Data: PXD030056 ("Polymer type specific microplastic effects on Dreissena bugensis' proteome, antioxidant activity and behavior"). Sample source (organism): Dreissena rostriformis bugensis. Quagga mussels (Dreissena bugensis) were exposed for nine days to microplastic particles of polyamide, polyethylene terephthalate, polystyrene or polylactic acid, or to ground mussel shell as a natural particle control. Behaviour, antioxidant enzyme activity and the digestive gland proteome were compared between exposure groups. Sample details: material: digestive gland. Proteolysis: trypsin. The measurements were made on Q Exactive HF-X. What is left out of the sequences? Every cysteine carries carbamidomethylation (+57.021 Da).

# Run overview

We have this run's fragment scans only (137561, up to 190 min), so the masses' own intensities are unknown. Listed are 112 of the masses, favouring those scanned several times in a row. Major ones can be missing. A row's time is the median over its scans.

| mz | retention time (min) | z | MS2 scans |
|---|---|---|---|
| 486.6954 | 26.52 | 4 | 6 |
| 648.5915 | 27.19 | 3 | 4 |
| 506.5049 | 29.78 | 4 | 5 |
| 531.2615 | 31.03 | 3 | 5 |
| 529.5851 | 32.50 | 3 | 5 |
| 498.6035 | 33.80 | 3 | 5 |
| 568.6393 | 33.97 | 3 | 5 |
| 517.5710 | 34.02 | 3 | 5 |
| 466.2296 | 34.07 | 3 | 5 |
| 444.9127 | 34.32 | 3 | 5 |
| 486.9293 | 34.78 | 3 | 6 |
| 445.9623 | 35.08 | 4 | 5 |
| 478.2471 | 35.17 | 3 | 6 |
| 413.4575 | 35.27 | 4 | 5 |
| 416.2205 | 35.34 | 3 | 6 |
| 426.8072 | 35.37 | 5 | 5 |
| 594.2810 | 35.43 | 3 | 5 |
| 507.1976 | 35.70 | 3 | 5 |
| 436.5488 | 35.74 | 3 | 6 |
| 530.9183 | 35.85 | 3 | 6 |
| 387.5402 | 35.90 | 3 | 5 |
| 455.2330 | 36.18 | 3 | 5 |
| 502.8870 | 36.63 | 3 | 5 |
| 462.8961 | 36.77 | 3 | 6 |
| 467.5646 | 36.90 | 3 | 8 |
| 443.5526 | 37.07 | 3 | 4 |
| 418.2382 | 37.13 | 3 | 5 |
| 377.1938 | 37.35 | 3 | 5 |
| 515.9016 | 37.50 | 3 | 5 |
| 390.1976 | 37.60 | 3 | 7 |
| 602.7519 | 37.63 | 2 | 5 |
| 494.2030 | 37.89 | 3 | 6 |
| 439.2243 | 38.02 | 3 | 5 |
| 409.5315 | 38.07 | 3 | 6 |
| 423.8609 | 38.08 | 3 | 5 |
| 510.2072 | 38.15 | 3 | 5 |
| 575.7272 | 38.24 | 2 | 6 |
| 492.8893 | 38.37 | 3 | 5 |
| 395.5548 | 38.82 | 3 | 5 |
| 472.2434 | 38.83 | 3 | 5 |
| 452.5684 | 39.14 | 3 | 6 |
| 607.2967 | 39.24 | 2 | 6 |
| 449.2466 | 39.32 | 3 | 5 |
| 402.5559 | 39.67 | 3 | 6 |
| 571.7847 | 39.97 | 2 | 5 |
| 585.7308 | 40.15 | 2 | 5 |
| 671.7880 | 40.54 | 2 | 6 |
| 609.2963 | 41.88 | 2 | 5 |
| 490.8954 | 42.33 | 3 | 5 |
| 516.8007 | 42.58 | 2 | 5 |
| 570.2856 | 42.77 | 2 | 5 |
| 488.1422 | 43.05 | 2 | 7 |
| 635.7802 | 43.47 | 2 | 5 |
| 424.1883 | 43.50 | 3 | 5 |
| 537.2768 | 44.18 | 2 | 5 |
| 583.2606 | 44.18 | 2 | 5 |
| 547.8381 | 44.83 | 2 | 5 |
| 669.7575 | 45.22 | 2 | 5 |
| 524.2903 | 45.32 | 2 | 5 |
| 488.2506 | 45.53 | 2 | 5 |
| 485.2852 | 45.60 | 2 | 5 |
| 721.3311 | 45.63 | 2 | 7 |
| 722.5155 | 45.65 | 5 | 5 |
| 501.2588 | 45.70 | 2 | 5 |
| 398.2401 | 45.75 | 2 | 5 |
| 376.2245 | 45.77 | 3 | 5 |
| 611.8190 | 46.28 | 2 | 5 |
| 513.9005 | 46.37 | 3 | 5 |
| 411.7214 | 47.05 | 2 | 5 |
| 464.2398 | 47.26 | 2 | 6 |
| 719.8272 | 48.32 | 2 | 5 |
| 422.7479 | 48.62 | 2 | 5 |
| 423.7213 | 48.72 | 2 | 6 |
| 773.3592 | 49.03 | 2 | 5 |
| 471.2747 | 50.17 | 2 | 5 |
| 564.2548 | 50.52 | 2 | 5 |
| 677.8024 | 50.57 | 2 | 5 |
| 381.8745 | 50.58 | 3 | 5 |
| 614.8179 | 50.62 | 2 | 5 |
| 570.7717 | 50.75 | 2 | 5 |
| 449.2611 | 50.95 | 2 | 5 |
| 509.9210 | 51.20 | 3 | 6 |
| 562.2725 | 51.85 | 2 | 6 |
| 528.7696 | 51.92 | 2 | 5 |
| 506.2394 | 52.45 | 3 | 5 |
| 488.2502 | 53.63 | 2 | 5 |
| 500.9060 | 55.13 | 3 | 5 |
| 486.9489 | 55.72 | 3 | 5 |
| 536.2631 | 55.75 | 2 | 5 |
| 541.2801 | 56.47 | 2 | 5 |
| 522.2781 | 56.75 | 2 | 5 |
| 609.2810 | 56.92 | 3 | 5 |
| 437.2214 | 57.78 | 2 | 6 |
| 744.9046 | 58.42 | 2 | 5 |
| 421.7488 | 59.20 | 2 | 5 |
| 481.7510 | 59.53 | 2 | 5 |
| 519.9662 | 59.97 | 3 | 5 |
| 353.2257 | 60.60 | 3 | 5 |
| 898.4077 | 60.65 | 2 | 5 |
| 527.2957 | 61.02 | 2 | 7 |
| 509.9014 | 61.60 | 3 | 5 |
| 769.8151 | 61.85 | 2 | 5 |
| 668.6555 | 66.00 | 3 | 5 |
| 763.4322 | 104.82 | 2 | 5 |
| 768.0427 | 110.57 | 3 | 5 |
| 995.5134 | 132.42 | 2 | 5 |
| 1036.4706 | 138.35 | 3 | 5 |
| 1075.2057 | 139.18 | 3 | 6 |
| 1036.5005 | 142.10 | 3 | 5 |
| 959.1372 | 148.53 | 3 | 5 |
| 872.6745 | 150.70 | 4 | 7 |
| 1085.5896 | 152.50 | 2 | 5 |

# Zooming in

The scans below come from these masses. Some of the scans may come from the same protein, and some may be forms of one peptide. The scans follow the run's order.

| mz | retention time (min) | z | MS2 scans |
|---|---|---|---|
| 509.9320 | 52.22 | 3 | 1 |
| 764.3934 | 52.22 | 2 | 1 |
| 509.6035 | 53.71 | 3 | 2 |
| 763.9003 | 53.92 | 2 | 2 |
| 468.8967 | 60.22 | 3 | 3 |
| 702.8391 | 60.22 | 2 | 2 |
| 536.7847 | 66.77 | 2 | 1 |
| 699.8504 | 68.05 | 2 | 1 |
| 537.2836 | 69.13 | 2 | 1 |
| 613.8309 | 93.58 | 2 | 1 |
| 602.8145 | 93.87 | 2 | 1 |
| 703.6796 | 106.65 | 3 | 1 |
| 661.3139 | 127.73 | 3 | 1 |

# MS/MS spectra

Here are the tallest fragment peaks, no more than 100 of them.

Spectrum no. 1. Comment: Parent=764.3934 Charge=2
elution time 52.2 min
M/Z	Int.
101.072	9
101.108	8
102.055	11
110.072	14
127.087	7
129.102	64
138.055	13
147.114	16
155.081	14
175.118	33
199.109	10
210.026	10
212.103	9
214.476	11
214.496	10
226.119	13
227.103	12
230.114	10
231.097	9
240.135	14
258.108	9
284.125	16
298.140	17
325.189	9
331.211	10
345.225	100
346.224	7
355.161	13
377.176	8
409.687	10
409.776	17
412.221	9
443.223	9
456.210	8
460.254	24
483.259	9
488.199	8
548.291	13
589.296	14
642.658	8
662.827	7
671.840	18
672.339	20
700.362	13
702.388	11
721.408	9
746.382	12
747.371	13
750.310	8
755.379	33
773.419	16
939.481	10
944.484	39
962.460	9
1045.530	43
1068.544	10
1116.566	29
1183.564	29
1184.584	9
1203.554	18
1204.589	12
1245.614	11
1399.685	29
Putative peptide: KGPEATGNALEN[Deamidated]GLR [99%]
Ions assigned: 345.23 [y3], 1045.53 [y10], 944.48 [y9], 755.38 [b8], 175.12 [y1], 1116.57 [y11], 1399.69 [y14], 1183.56 [b12], 460.25 [y4], 672.34 [y13²⁺ iso1], 671.84 [y13²⁺], 298.14 [PEA internal], 284.13 [GPE internal], 773.42 [y7], 589.30 [y5], 155.08 [GP internal], 355.16 [GPEA internal], 227.10 [PE internal], 1245.61 [y12], 102.06 [imm. E], 702.39 [y6], 199.11 [PE-CO internal], 230.11 [ATG internal], 1068.54 [b11], 483.26 [b5], 212.10 [ATG-H2O internal], 443.22 [y4-NH3], 412.22 [b4], 456.21 [PEATG internal], 101.11 [a1], 662.83 [y13-H2O²⁺], 127.09 [GP-CO internal]

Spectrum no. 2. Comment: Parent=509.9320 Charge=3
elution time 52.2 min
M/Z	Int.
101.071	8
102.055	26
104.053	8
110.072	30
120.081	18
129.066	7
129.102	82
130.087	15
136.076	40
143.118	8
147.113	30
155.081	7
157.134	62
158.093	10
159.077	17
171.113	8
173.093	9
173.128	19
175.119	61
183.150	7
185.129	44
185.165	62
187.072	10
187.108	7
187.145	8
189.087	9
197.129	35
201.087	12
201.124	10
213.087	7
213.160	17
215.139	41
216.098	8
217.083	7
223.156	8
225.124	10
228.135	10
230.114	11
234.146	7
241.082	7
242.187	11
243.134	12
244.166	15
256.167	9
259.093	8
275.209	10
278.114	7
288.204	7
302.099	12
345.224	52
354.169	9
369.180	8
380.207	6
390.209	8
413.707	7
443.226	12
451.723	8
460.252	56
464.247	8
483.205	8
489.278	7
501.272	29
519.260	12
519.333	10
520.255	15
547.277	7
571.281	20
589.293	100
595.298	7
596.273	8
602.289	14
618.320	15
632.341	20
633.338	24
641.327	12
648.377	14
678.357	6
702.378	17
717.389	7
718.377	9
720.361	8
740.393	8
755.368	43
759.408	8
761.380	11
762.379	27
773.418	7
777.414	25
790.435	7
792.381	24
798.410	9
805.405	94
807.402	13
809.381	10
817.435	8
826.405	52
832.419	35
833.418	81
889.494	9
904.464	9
The same neutral mass as scan 1, in a different charge state and at about the same time. Recurring here: that scan's b8, y1, y3, y4, y5, y6 and y7.
Putative peptide: KGPEATGNALEN[Deamidated]GLR [99%]
Ions assigned: 589.29 [y5], 175.12 [y1], 460.25 [y4], 826.41 [b9], 345.22 [y3], 755.37 [b8], 102.06 [imm. E], 571.28 [y5-H2O], 702.38 [y6], 302.10 [EN[Deamidated]G internal], 641.33 [b7], 443.23 [y4-NH3], 230.11 [ATG internal], 809.38 [b9-NH3], 158.09 [y1-NH3], 798.41 [a9], 369.18 [b8-H2O²⁺], 773.42 [y7], 288.20 [y2], 413.71 [b9²⁺]

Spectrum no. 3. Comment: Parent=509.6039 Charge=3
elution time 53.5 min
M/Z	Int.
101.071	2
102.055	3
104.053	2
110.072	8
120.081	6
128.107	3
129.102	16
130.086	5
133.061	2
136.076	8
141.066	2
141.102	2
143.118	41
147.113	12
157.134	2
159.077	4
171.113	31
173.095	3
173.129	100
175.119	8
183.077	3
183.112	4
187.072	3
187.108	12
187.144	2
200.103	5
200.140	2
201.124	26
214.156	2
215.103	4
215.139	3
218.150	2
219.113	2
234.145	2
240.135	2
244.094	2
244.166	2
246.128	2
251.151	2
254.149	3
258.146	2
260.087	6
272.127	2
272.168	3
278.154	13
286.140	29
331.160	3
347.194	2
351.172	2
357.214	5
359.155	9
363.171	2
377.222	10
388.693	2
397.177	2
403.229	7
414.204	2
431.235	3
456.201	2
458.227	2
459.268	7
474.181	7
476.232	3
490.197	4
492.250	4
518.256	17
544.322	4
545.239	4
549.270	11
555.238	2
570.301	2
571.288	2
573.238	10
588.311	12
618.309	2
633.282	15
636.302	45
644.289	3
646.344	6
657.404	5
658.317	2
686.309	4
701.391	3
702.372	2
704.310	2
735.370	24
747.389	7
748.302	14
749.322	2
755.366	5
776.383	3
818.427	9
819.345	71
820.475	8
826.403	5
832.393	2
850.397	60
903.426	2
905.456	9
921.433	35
Against scan 1, this peptide measures about 0.98 Da lighter. The peaks in common include scan 1's b8 and y1. Moved by the same mass: scan 1's y4 to 459.27, y5 to 588.31, y6 to 701.39.
Putative peptide: KGPEATGNALENGLR [90%]
Ions assigned: 588.31 [y5], 175.12 [y1], 459.27 [y4], 826.40 [b9], 755.37 [b8], 701.39 [y6], 102.06 [imm. E], 570.30 [y5-H2O], 571.29 [y5-NH3]

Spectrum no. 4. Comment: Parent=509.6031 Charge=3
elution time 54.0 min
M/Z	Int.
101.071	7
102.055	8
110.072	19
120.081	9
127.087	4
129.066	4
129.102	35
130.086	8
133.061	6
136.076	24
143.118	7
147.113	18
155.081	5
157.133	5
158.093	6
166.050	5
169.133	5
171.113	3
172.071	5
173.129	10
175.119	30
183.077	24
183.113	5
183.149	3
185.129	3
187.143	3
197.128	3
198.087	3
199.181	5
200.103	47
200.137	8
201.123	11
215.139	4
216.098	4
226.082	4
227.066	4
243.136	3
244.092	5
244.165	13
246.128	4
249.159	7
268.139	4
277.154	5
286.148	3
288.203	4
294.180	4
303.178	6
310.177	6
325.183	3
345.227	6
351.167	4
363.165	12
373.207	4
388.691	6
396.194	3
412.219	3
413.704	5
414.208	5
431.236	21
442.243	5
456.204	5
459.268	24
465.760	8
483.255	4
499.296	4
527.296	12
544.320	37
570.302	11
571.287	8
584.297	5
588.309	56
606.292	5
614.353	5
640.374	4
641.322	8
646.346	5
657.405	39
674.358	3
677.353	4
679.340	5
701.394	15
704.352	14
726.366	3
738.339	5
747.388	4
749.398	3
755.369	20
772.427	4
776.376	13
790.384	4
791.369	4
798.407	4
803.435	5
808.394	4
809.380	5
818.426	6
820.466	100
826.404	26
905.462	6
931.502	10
The same precursor as scan 3 and at about the same time. Shared peaks include that scan's b8, b9, y1, y4, y5 and y6.
Putative peptide: KGPEATGNALENGLR [99%]
Ions assigned: 588.31 [y5], 175.12 [y1], 826.40 [b9], 459.27 [y4], 755.37 [b8], 701.39 [y6], 570.30 [y5-H2O], 571.29 [y5-NH3], 102.06 [imm. E], 641.32 [b7], 345.23 [y3], 158.09 [y1-NH3], 584.30 [b6], 809.38 [b9-NH3], 738.34 [b8-NH3], 414.21 [b9²⁺ iso1], 413.70 [b9²⁺], 442.24 [y4-NH3], 772.43 [y7], 798.41 [a9], 483.26 [b5], 808.39 [b9-H2O], 288.20 [y2], 286.15 [y5-NH3²⁺], 412.22 [b4]

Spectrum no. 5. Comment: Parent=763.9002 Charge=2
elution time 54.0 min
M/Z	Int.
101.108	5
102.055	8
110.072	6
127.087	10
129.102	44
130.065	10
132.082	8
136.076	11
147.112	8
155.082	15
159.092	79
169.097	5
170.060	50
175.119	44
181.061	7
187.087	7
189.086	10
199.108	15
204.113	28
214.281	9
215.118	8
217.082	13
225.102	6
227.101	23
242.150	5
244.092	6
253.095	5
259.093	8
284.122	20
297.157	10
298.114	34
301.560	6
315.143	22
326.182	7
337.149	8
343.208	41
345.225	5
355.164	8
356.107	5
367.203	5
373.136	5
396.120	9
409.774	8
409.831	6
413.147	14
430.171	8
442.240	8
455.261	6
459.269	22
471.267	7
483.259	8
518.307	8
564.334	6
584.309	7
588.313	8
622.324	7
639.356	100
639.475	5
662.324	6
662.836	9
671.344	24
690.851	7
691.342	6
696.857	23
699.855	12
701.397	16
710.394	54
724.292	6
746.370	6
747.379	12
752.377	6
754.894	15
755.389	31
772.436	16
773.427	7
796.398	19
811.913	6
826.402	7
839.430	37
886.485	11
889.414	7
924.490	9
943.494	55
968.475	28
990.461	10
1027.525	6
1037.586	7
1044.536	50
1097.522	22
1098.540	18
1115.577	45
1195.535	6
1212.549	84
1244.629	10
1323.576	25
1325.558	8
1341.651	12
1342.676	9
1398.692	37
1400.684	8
Same neutral mass as scan 4, at another charge and at about the same time. The peaks in common include scan 4's b6, b9, y1, y3, y4, y5, y6 and y7.
Putative peptide: KGPEATGNALENGLR [99%]
Ions assigned: 943.49 [y9], 1044.54 [y10], 1115.58 [y11], 175.12 [y1], 1398.69 [y14], 755.39 [prec-NH3²⁺], 671.34 [y13²⁺], 459.27 [y4], 1098.54 [y11-NH3], 701.40 [y6], 772.44 [y7], 754.89 [prec-H2O²⁺], 699.86 [y14²⁺], 886.49 [y8], 1244.63 [y12], 662.84 [y13-NH3²⁺], 442.24 [y4-NH3], 483.26 [b5], 588.31 [y5], 355.16 [GPEA internal], 102.06 [imm. E], 584.31 [b6], 826.40 [b9], 690.85 [y14-H2O²⁺], 455.26 [a5], 691.34 [y14-NH3²⁺], 1027.53 [y10-NH3], 169.10 [b2-NH3], 345.23 [y3], 101.11 [a1]

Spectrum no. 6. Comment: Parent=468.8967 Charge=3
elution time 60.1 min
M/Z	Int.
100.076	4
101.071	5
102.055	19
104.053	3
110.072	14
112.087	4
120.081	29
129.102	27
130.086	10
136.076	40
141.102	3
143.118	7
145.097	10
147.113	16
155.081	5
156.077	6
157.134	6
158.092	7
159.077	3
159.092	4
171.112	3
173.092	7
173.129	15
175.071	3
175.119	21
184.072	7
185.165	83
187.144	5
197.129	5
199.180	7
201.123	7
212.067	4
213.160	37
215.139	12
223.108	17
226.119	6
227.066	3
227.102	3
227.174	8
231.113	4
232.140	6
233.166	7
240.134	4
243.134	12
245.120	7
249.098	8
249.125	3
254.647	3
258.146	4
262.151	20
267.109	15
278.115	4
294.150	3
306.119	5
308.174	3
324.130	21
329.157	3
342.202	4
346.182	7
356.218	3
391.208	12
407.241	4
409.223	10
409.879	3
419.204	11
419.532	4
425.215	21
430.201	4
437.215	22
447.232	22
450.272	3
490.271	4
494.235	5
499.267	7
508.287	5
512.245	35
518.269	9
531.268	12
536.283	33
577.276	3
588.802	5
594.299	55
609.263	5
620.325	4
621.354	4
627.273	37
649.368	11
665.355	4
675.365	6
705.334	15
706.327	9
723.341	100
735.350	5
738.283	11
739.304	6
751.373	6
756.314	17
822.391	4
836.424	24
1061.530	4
Putative peptide: EHGIVLEDSYSR [99%]
Ions assigned: 136.08 [imm. Y], 627.27 [y5], 512.25 [y4], 536.28 [b5], 437.22 [b4], 324.13 [b3], 175.12 [y1], 425.22 [y3], 262.15 [y2], 102.06 [a1], 756.31 [y6], 267.11 [b2], 110.07 [imm. H], 649.37 [b6], 419.20 [b4-H2O], 409.22 [a4], 518.27 [b5-H2O], 249.10 [b2-H2O], 158.09 [y1-NH3], 508.29 [a5], 609.26 [y5-H2O], 306.12 [b3-H2O], 494.24 [y4-H2O], 342.20 [VLE internal], 407.24 [HGIV internal], 112.09 [imm. R-NH3], 308.17 [HGI internal]

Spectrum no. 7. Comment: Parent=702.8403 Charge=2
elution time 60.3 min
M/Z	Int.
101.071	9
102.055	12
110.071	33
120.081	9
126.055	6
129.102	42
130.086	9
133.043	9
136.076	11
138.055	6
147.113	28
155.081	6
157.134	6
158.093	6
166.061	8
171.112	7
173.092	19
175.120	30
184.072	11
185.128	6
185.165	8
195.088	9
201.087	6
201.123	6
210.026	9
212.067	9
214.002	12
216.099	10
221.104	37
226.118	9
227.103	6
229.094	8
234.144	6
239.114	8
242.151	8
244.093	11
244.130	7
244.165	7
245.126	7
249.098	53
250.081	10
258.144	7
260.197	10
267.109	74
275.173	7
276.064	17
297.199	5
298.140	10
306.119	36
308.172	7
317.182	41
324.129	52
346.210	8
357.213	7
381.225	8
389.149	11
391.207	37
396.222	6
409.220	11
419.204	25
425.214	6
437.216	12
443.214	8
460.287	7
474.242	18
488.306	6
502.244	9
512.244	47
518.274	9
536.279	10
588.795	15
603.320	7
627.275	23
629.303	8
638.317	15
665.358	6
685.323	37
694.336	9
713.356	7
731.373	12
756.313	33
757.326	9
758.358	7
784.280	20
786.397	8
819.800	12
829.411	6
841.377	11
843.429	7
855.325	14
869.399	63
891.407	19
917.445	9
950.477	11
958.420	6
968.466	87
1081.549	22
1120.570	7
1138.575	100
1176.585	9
The same neutral mass as scan 6, in a different charge state and at about the same time. Recurring here: that scan's b3, b4, b5, y1, y3, y4, y5 and y6.
Putative peptide: EHGIVLEDSYSR [99%]
Ions assigned: 1138.58 [y10], 968.47 [y8], 267.11 [b2], 869.40 [y7], 249.10 [b2-H2O], 324.13 [b3], 512.24 [y4], 306.12 [b3-H2O], 756.31 [y6], 110.07 [imm. H], 175.12 [y1], 419.20 [b4-H2O], 627.28 [y5], 1081.55 [y9], 638.32 [y11²⁺], 102.06 [a1], 437.22 [b4], 136.08 [imm. Y], 409.22 [a4], 536.28 [b5], 518.27 [b5-H2O], 195.09 [HG internal], 694.34 [prec-NH3²⁺], 239.11 [a2], 245.13 [y2-NH3], 171.11 [GI internal], 308.17 [HGI internal], 1120.57 [y10-H2O], 158.09 [y1-NH3], 425.21 [y3]

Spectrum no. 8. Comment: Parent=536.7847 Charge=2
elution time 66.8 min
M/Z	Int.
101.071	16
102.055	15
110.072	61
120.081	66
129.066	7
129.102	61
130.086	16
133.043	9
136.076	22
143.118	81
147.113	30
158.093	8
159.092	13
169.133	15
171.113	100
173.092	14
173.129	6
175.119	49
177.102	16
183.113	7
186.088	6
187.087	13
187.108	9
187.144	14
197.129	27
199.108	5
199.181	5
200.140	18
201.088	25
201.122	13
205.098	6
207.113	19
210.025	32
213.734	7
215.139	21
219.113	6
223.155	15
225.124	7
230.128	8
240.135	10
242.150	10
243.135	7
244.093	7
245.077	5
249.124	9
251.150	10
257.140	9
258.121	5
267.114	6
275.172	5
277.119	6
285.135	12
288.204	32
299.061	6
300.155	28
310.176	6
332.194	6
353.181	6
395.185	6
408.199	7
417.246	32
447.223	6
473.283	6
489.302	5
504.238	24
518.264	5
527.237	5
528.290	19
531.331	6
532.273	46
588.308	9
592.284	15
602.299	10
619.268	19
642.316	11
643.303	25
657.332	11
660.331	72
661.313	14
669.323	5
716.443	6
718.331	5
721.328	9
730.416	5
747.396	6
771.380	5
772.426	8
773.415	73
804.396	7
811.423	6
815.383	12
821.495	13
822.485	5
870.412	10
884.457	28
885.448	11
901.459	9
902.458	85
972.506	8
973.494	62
Putative peptide: VAELQDELR [99%]
Ions assigned: 171.11 [b2], 902.46 [y7], 143.12 [a2], 773.42 [y6], 660.33 [y5], 973.49 [y8], 175.12 [y1], 532.27 [y4], 417.25 [y3], 288.20 [y2], 300.16 [b3], 643.30 [y5-NH3], 201.09 [AE internal], 215.14 [EL-CO internal], 101.07 [imm. Q], 102.06 [imm. E], 173.09 [AE-CO internal], 642.32 [y5-H2O], 242.15 [LQ internal], 158.09 [y1-NH3], 244.09 [QD internal], 225.12 [EL-H2O internal], 243.14 [EL internal], 245.08 [DE internal]

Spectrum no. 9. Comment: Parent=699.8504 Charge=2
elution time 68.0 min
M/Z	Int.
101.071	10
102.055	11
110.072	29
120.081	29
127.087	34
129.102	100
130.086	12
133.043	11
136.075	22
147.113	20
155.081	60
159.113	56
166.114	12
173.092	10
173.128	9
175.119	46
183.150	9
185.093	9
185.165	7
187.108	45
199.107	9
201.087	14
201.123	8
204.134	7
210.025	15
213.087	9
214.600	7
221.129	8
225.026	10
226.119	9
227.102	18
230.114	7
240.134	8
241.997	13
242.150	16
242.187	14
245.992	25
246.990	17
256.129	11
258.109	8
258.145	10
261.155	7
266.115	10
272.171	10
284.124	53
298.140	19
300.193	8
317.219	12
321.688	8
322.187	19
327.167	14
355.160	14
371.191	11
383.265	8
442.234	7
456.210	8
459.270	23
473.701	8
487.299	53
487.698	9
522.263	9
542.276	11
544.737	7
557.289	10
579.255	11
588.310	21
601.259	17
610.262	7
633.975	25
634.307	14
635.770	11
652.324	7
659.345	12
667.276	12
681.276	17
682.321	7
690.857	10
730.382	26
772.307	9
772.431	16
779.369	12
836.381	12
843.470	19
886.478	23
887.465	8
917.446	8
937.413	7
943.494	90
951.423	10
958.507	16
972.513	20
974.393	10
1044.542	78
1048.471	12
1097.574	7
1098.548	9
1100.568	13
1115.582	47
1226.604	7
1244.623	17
Against scan 5, this peptide measures about 128.10 Da lighter. The peaks in common include scan 5's y4, y5, y7, y8, y9, y10, y11 and y12. Moved by the same mass: that scan's b5 to 355.16 (b4 here), b6 to 456.21 (b5 here).
Putative peptide: GPEATGNALENGLR [99%]
Ions assigned: 943.49 [y9], 1044.54 [y10], 155.08 [b2], 284.12 [b3], 1115.58 [y11], 175.12 [y1], 127.09 [a2], 886.48 [y8], 459.27 [y4], 588.31 [y5], 298.14 [PEA internal], 1244.62 [y12], 772.43 [y7], 327.17 [a4], 355.16 [b4], 102.06 [imm. E], 256.13 [a3], 266.12 [b3-H2O], 1098.55 [y11-NH3], 456.21 [b5], 1097.57 [y11-H2O], 230.11 [ATG internal], 1226.60 [y12-H2O]

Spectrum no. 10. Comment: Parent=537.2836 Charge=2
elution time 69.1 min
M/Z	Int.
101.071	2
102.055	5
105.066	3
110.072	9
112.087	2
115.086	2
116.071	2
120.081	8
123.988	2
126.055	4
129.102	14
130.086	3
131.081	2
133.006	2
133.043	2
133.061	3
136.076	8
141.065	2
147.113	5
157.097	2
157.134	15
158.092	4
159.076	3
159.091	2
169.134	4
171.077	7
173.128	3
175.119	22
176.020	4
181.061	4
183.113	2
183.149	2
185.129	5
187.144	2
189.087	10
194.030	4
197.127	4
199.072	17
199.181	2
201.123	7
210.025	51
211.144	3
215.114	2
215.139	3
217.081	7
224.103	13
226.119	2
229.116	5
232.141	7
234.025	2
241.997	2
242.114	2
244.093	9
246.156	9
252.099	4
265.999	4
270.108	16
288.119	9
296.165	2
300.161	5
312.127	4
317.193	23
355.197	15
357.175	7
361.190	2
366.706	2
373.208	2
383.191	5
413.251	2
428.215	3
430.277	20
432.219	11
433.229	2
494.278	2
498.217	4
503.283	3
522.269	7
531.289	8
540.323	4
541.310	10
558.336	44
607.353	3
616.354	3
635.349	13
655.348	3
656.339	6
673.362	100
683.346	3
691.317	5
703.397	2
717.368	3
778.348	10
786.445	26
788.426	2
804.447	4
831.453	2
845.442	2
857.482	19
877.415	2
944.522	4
Putative peptide: ESAIDQLAAR [99%]
Ions assigned: 673.36 [y6], 558.34 [y5], 786.45 [y7], 317.19 [y3], 175.12 [y1], 430.28 [y4], 857.48 [y8], 199.07 [b2-H2O], 270.11 [b3-H2O], 157.13 [AI-CO internal], 541.31 [y5-NH3], 189.09 [a2], 246.16 [y2], 244.09 [DQ internal], 288.12 [b3], 357.18 [IDQ internal], 217.08 [b2], 201.12 [ID-CO internal], 656.34 [y6-NH3], 102.06 [a1], 229.12 [ID internal], 185.13 [AI internal], 383.19 [b4-H2O], 158.09 [y1-NH3], 944.52 [y9], 498.22 [b5-H2O], 655.35 [y6-H2O], 428.22 [AIDQ internal], 159.08 [SA internal], 101.07 [imm. Q], 131.08 [SA-CO internal], 413.25 [y4-NH3], 112.09 [imm. R-NH3], 141.07 [SA-H2O internal]
Apparently also in the isolation window: SSHPLIPVSCVAEGR, charge 3, m/z 536.94; its peaks: 232.14 [y2], 312.13 [b3], 432.22 [y4], 522.27 [b5], 531.29 [y5], 635.35 [b6], 691.32 [y6], 778.35 [y7], 877.42 [y8]

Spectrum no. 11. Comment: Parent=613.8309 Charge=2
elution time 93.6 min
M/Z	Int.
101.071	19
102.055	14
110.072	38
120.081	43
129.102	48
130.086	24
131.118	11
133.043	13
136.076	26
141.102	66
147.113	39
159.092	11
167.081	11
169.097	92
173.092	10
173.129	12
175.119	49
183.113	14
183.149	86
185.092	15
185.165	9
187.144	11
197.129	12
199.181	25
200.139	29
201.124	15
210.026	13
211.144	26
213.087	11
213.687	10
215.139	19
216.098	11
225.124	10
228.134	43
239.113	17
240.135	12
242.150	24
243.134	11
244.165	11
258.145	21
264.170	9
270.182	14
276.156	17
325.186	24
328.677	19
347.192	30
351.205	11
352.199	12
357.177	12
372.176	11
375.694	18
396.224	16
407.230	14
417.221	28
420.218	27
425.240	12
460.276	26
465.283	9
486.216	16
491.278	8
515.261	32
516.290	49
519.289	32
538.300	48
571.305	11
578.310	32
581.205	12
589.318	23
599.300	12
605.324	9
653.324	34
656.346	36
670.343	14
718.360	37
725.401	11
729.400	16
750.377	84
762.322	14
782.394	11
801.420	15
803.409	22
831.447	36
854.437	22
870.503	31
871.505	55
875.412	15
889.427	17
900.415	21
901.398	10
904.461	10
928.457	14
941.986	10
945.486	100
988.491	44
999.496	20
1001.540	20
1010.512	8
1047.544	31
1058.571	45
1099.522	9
Putative peptide: APINLEELAEK [90%]
Ions assigned: 945.49 [y8], 169.10 [b2], 141.10 [a2], 129.10 [y1-H2O], 1058.57 [y9], 147.11 [y1], 718.36 [y6], 831.45 [y7], 578.31 [y10²⁺], 347.19 [y3], 460.28 [y4], 325.19 [PIN internal], 130.09 [y1-NH3], 589.32 [y5], 258.15 [y2-H2O], 276.16 [y2], 396.22 [b4], 486.22 [NLEE internal], 102.06 [imm. E], 928.46 [y8-NH3], 357.18 [NLE internal], 372.18 [LEE internal], 571.31 [y5-H2O], 264.17 [b3-H2O], 605.32 [prec-NH3²⁺]

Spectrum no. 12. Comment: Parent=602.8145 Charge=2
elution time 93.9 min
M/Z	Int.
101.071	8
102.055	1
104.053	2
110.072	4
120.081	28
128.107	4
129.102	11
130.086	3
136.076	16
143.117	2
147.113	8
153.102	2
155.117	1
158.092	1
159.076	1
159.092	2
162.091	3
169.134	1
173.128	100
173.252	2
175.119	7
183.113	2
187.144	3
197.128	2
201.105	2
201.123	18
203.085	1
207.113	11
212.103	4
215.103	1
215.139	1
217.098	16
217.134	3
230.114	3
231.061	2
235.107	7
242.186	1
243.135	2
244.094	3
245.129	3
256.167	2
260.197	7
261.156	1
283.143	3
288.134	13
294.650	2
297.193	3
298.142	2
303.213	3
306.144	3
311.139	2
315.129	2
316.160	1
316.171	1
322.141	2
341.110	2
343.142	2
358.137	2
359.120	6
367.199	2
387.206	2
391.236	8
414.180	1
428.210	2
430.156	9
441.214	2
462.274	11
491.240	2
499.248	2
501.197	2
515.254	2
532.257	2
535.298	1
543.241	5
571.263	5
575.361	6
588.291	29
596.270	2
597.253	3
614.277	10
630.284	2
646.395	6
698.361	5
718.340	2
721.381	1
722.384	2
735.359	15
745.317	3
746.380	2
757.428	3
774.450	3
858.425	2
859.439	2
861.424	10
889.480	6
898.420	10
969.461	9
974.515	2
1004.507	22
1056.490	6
Putative peptide: TVDDQALAMLK [99%]
Ions assigned: 173.13 [a2], 1004.51 [y9], 201.12 [b2], 129.10 [y1-H2O], 462.27 [y4], 430.16 [DDQA internal], 147.11 [y1], 101.07 [imm. Q], 391.24 [y3], 260.20 [y2], 646.40 [y6], 889.48 [y8], 575.36 [y5], 359.12 [DDQ internal], 757.43 [y7-NH3], 130.09 [y1-NH3], 774.45 [y7], 315.13 [DQA internal], 256.17 [ALA internal], 428.21 [DQAL internal], 387.21 [ALAM internal], 298.14 [b3-H2O], 104.05 [imm. M], 183.11 [b2-H2O], 242.19 [y2-H2O], 316.17 [LAM internal]

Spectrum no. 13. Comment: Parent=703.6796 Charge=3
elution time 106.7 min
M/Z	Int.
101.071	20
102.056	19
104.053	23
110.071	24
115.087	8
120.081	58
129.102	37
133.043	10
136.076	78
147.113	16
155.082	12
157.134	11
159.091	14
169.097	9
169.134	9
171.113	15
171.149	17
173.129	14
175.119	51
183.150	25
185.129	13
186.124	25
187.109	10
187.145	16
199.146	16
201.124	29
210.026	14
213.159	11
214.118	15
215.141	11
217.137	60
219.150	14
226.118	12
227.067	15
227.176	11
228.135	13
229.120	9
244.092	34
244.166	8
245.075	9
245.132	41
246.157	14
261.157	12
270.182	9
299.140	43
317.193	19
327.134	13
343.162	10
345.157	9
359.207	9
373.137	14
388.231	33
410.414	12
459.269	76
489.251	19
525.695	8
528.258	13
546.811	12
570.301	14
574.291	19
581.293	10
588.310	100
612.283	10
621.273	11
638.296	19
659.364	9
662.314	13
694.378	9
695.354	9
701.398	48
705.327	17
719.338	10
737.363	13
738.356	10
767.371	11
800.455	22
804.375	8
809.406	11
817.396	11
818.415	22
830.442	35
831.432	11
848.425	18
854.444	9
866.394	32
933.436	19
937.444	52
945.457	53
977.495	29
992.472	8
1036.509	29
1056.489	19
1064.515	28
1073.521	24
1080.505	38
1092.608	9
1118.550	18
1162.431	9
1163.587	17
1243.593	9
Putative peptide: KTMYNVEAVQDELEAAAAR [99%]
Ions assigned: 588.31 [y6], 136.08 [imm. Y], 459.27 [y5], 945.46 [y9], 937.44 [b8], 175.12 [y1], 701.40 [y7], 830.44 [y8], 388.23 [y4], 866.39 [b7], 1036.51 [b9], 1073.52 [y10], 104.05 [imm. M], 101.07 [imm. Q], 1056.49 [y10-NH3], 638.30 [b5], 102.06 [imm. E], 317.19 [y3], 214.12 [AAA internal], 373.14 [QDE internal], 246.16 [y2], 570.30 [y6-H2O], 528.26 [y10-H2O²⁺], 737.36 [b6], 621.27 [b5-NH3], 343.16 [NVE internal]

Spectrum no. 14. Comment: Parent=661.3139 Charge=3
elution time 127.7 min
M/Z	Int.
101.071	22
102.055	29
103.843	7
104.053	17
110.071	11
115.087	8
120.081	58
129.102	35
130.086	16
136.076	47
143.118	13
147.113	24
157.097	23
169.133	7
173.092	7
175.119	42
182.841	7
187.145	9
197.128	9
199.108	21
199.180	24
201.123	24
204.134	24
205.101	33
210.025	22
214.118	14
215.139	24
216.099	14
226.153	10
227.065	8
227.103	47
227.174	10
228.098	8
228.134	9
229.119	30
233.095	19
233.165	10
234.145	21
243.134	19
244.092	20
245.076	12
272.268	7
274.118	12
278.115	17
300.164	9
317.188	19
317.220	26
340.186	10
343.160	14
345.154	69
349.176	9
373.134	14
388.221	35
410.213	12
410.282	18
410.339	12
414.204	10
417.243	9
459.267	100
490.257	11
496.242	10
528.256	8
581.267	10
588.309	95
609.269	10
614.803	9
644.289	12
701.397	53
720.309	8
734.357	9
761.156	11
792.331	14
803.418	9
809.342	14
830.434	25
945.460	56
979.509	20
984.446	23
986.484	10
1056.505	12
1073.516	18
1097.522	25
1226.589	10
Putative peptide: TMYNVEAVQDELEAAAAR at M+1 [99%]
Ions assigned: 459.27 [y5], 588.31 [y6], 945.46 [y9], 701.40 [y7], 136.08 [imm. Y], 175.12 [y1], 205.10 [a2], 102.06 [imm. E], 830.43 [y8], 101.07 [imm. Q], 233.10 [b2], 317.19 [y3], 1073.52 [y10], 104.05 [imm. M], 373.13 [QDE internal], 343.16 [NVE internal], 809.34 [b7], 214.12 [AAA internal], 792.33 [b7-NH3], 1056.51 [y10-NH3], 609.27 [b5], 1226.59 [y12-NH3], 300.16 [y3-NH3], 528.26 [y10-H2O²⁺], 720.31 [b6-H2O]

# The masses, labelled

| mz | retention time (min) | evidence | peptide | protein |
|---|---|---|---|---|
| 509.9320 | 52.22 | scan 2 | KGPEATGNALEN[Deamidated]GLR | Ankyrin (A0A9D4RI74) |
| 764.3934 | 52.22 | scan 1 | KGPEATGNALEN[Deamidated]GLR | Ankyrin (A0A9D4RI74) |
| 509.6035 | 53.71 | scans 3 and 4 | KGPEATGNALENGLR | Ankyrin (A0A9D4RI74) |
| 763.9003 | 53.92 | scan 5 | KGPEATGNALENGLR | Ankyrin (A0A9D4RI74) |
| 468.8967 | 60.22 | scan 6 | EHGIVLEDSYSR | Ankyrin (A0A9D4RI74) |
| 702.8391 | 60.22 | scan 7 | EHGIVLEDSYSR | Ankyrin (A0A9D4RI74) |
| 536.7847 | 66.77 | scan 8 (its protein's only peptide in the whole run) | VAELQDELR | SAP domain-containing protein (A0A9D4L6K8) (rests on one peptide) |
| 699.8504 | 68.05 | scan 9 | GPEATGNALENGLR | Ankyrin (A0A9D4RI74) |
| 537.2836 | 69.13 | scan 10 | ESAIDQLAAR | Ankyrin (A0A9D4RI74) |
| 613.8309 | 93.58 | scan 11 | APINLEELAEK | Ankyrin (A0A9D4RI74) |
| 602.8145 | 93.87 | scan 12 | TVDDQALAMLK | Ankyrin (A0A9D4RI74) |
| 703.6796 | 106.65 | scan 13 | KTMYNVEAVQDELEAAAAR | Ankyrin (A0A9D4RI74) |
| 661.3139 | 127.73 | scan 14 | TMYNVEAVQDELEAAAAR at M+1 | Ankyrin (A0A9D4RI74) |

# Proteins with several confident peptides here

- Scans 1, 2, 3, 4, 5, 6, 7, 9, 10, 11, 12, 13 and 14: 8 peptides of Ankyrin (DPMN_032705, A0A9D4RI74, Dreissena polymorpha). These scans cover residues 498-509, 548-558, 564-578, 588-606, 852-861 and 1156-1166 of its 1336 residues.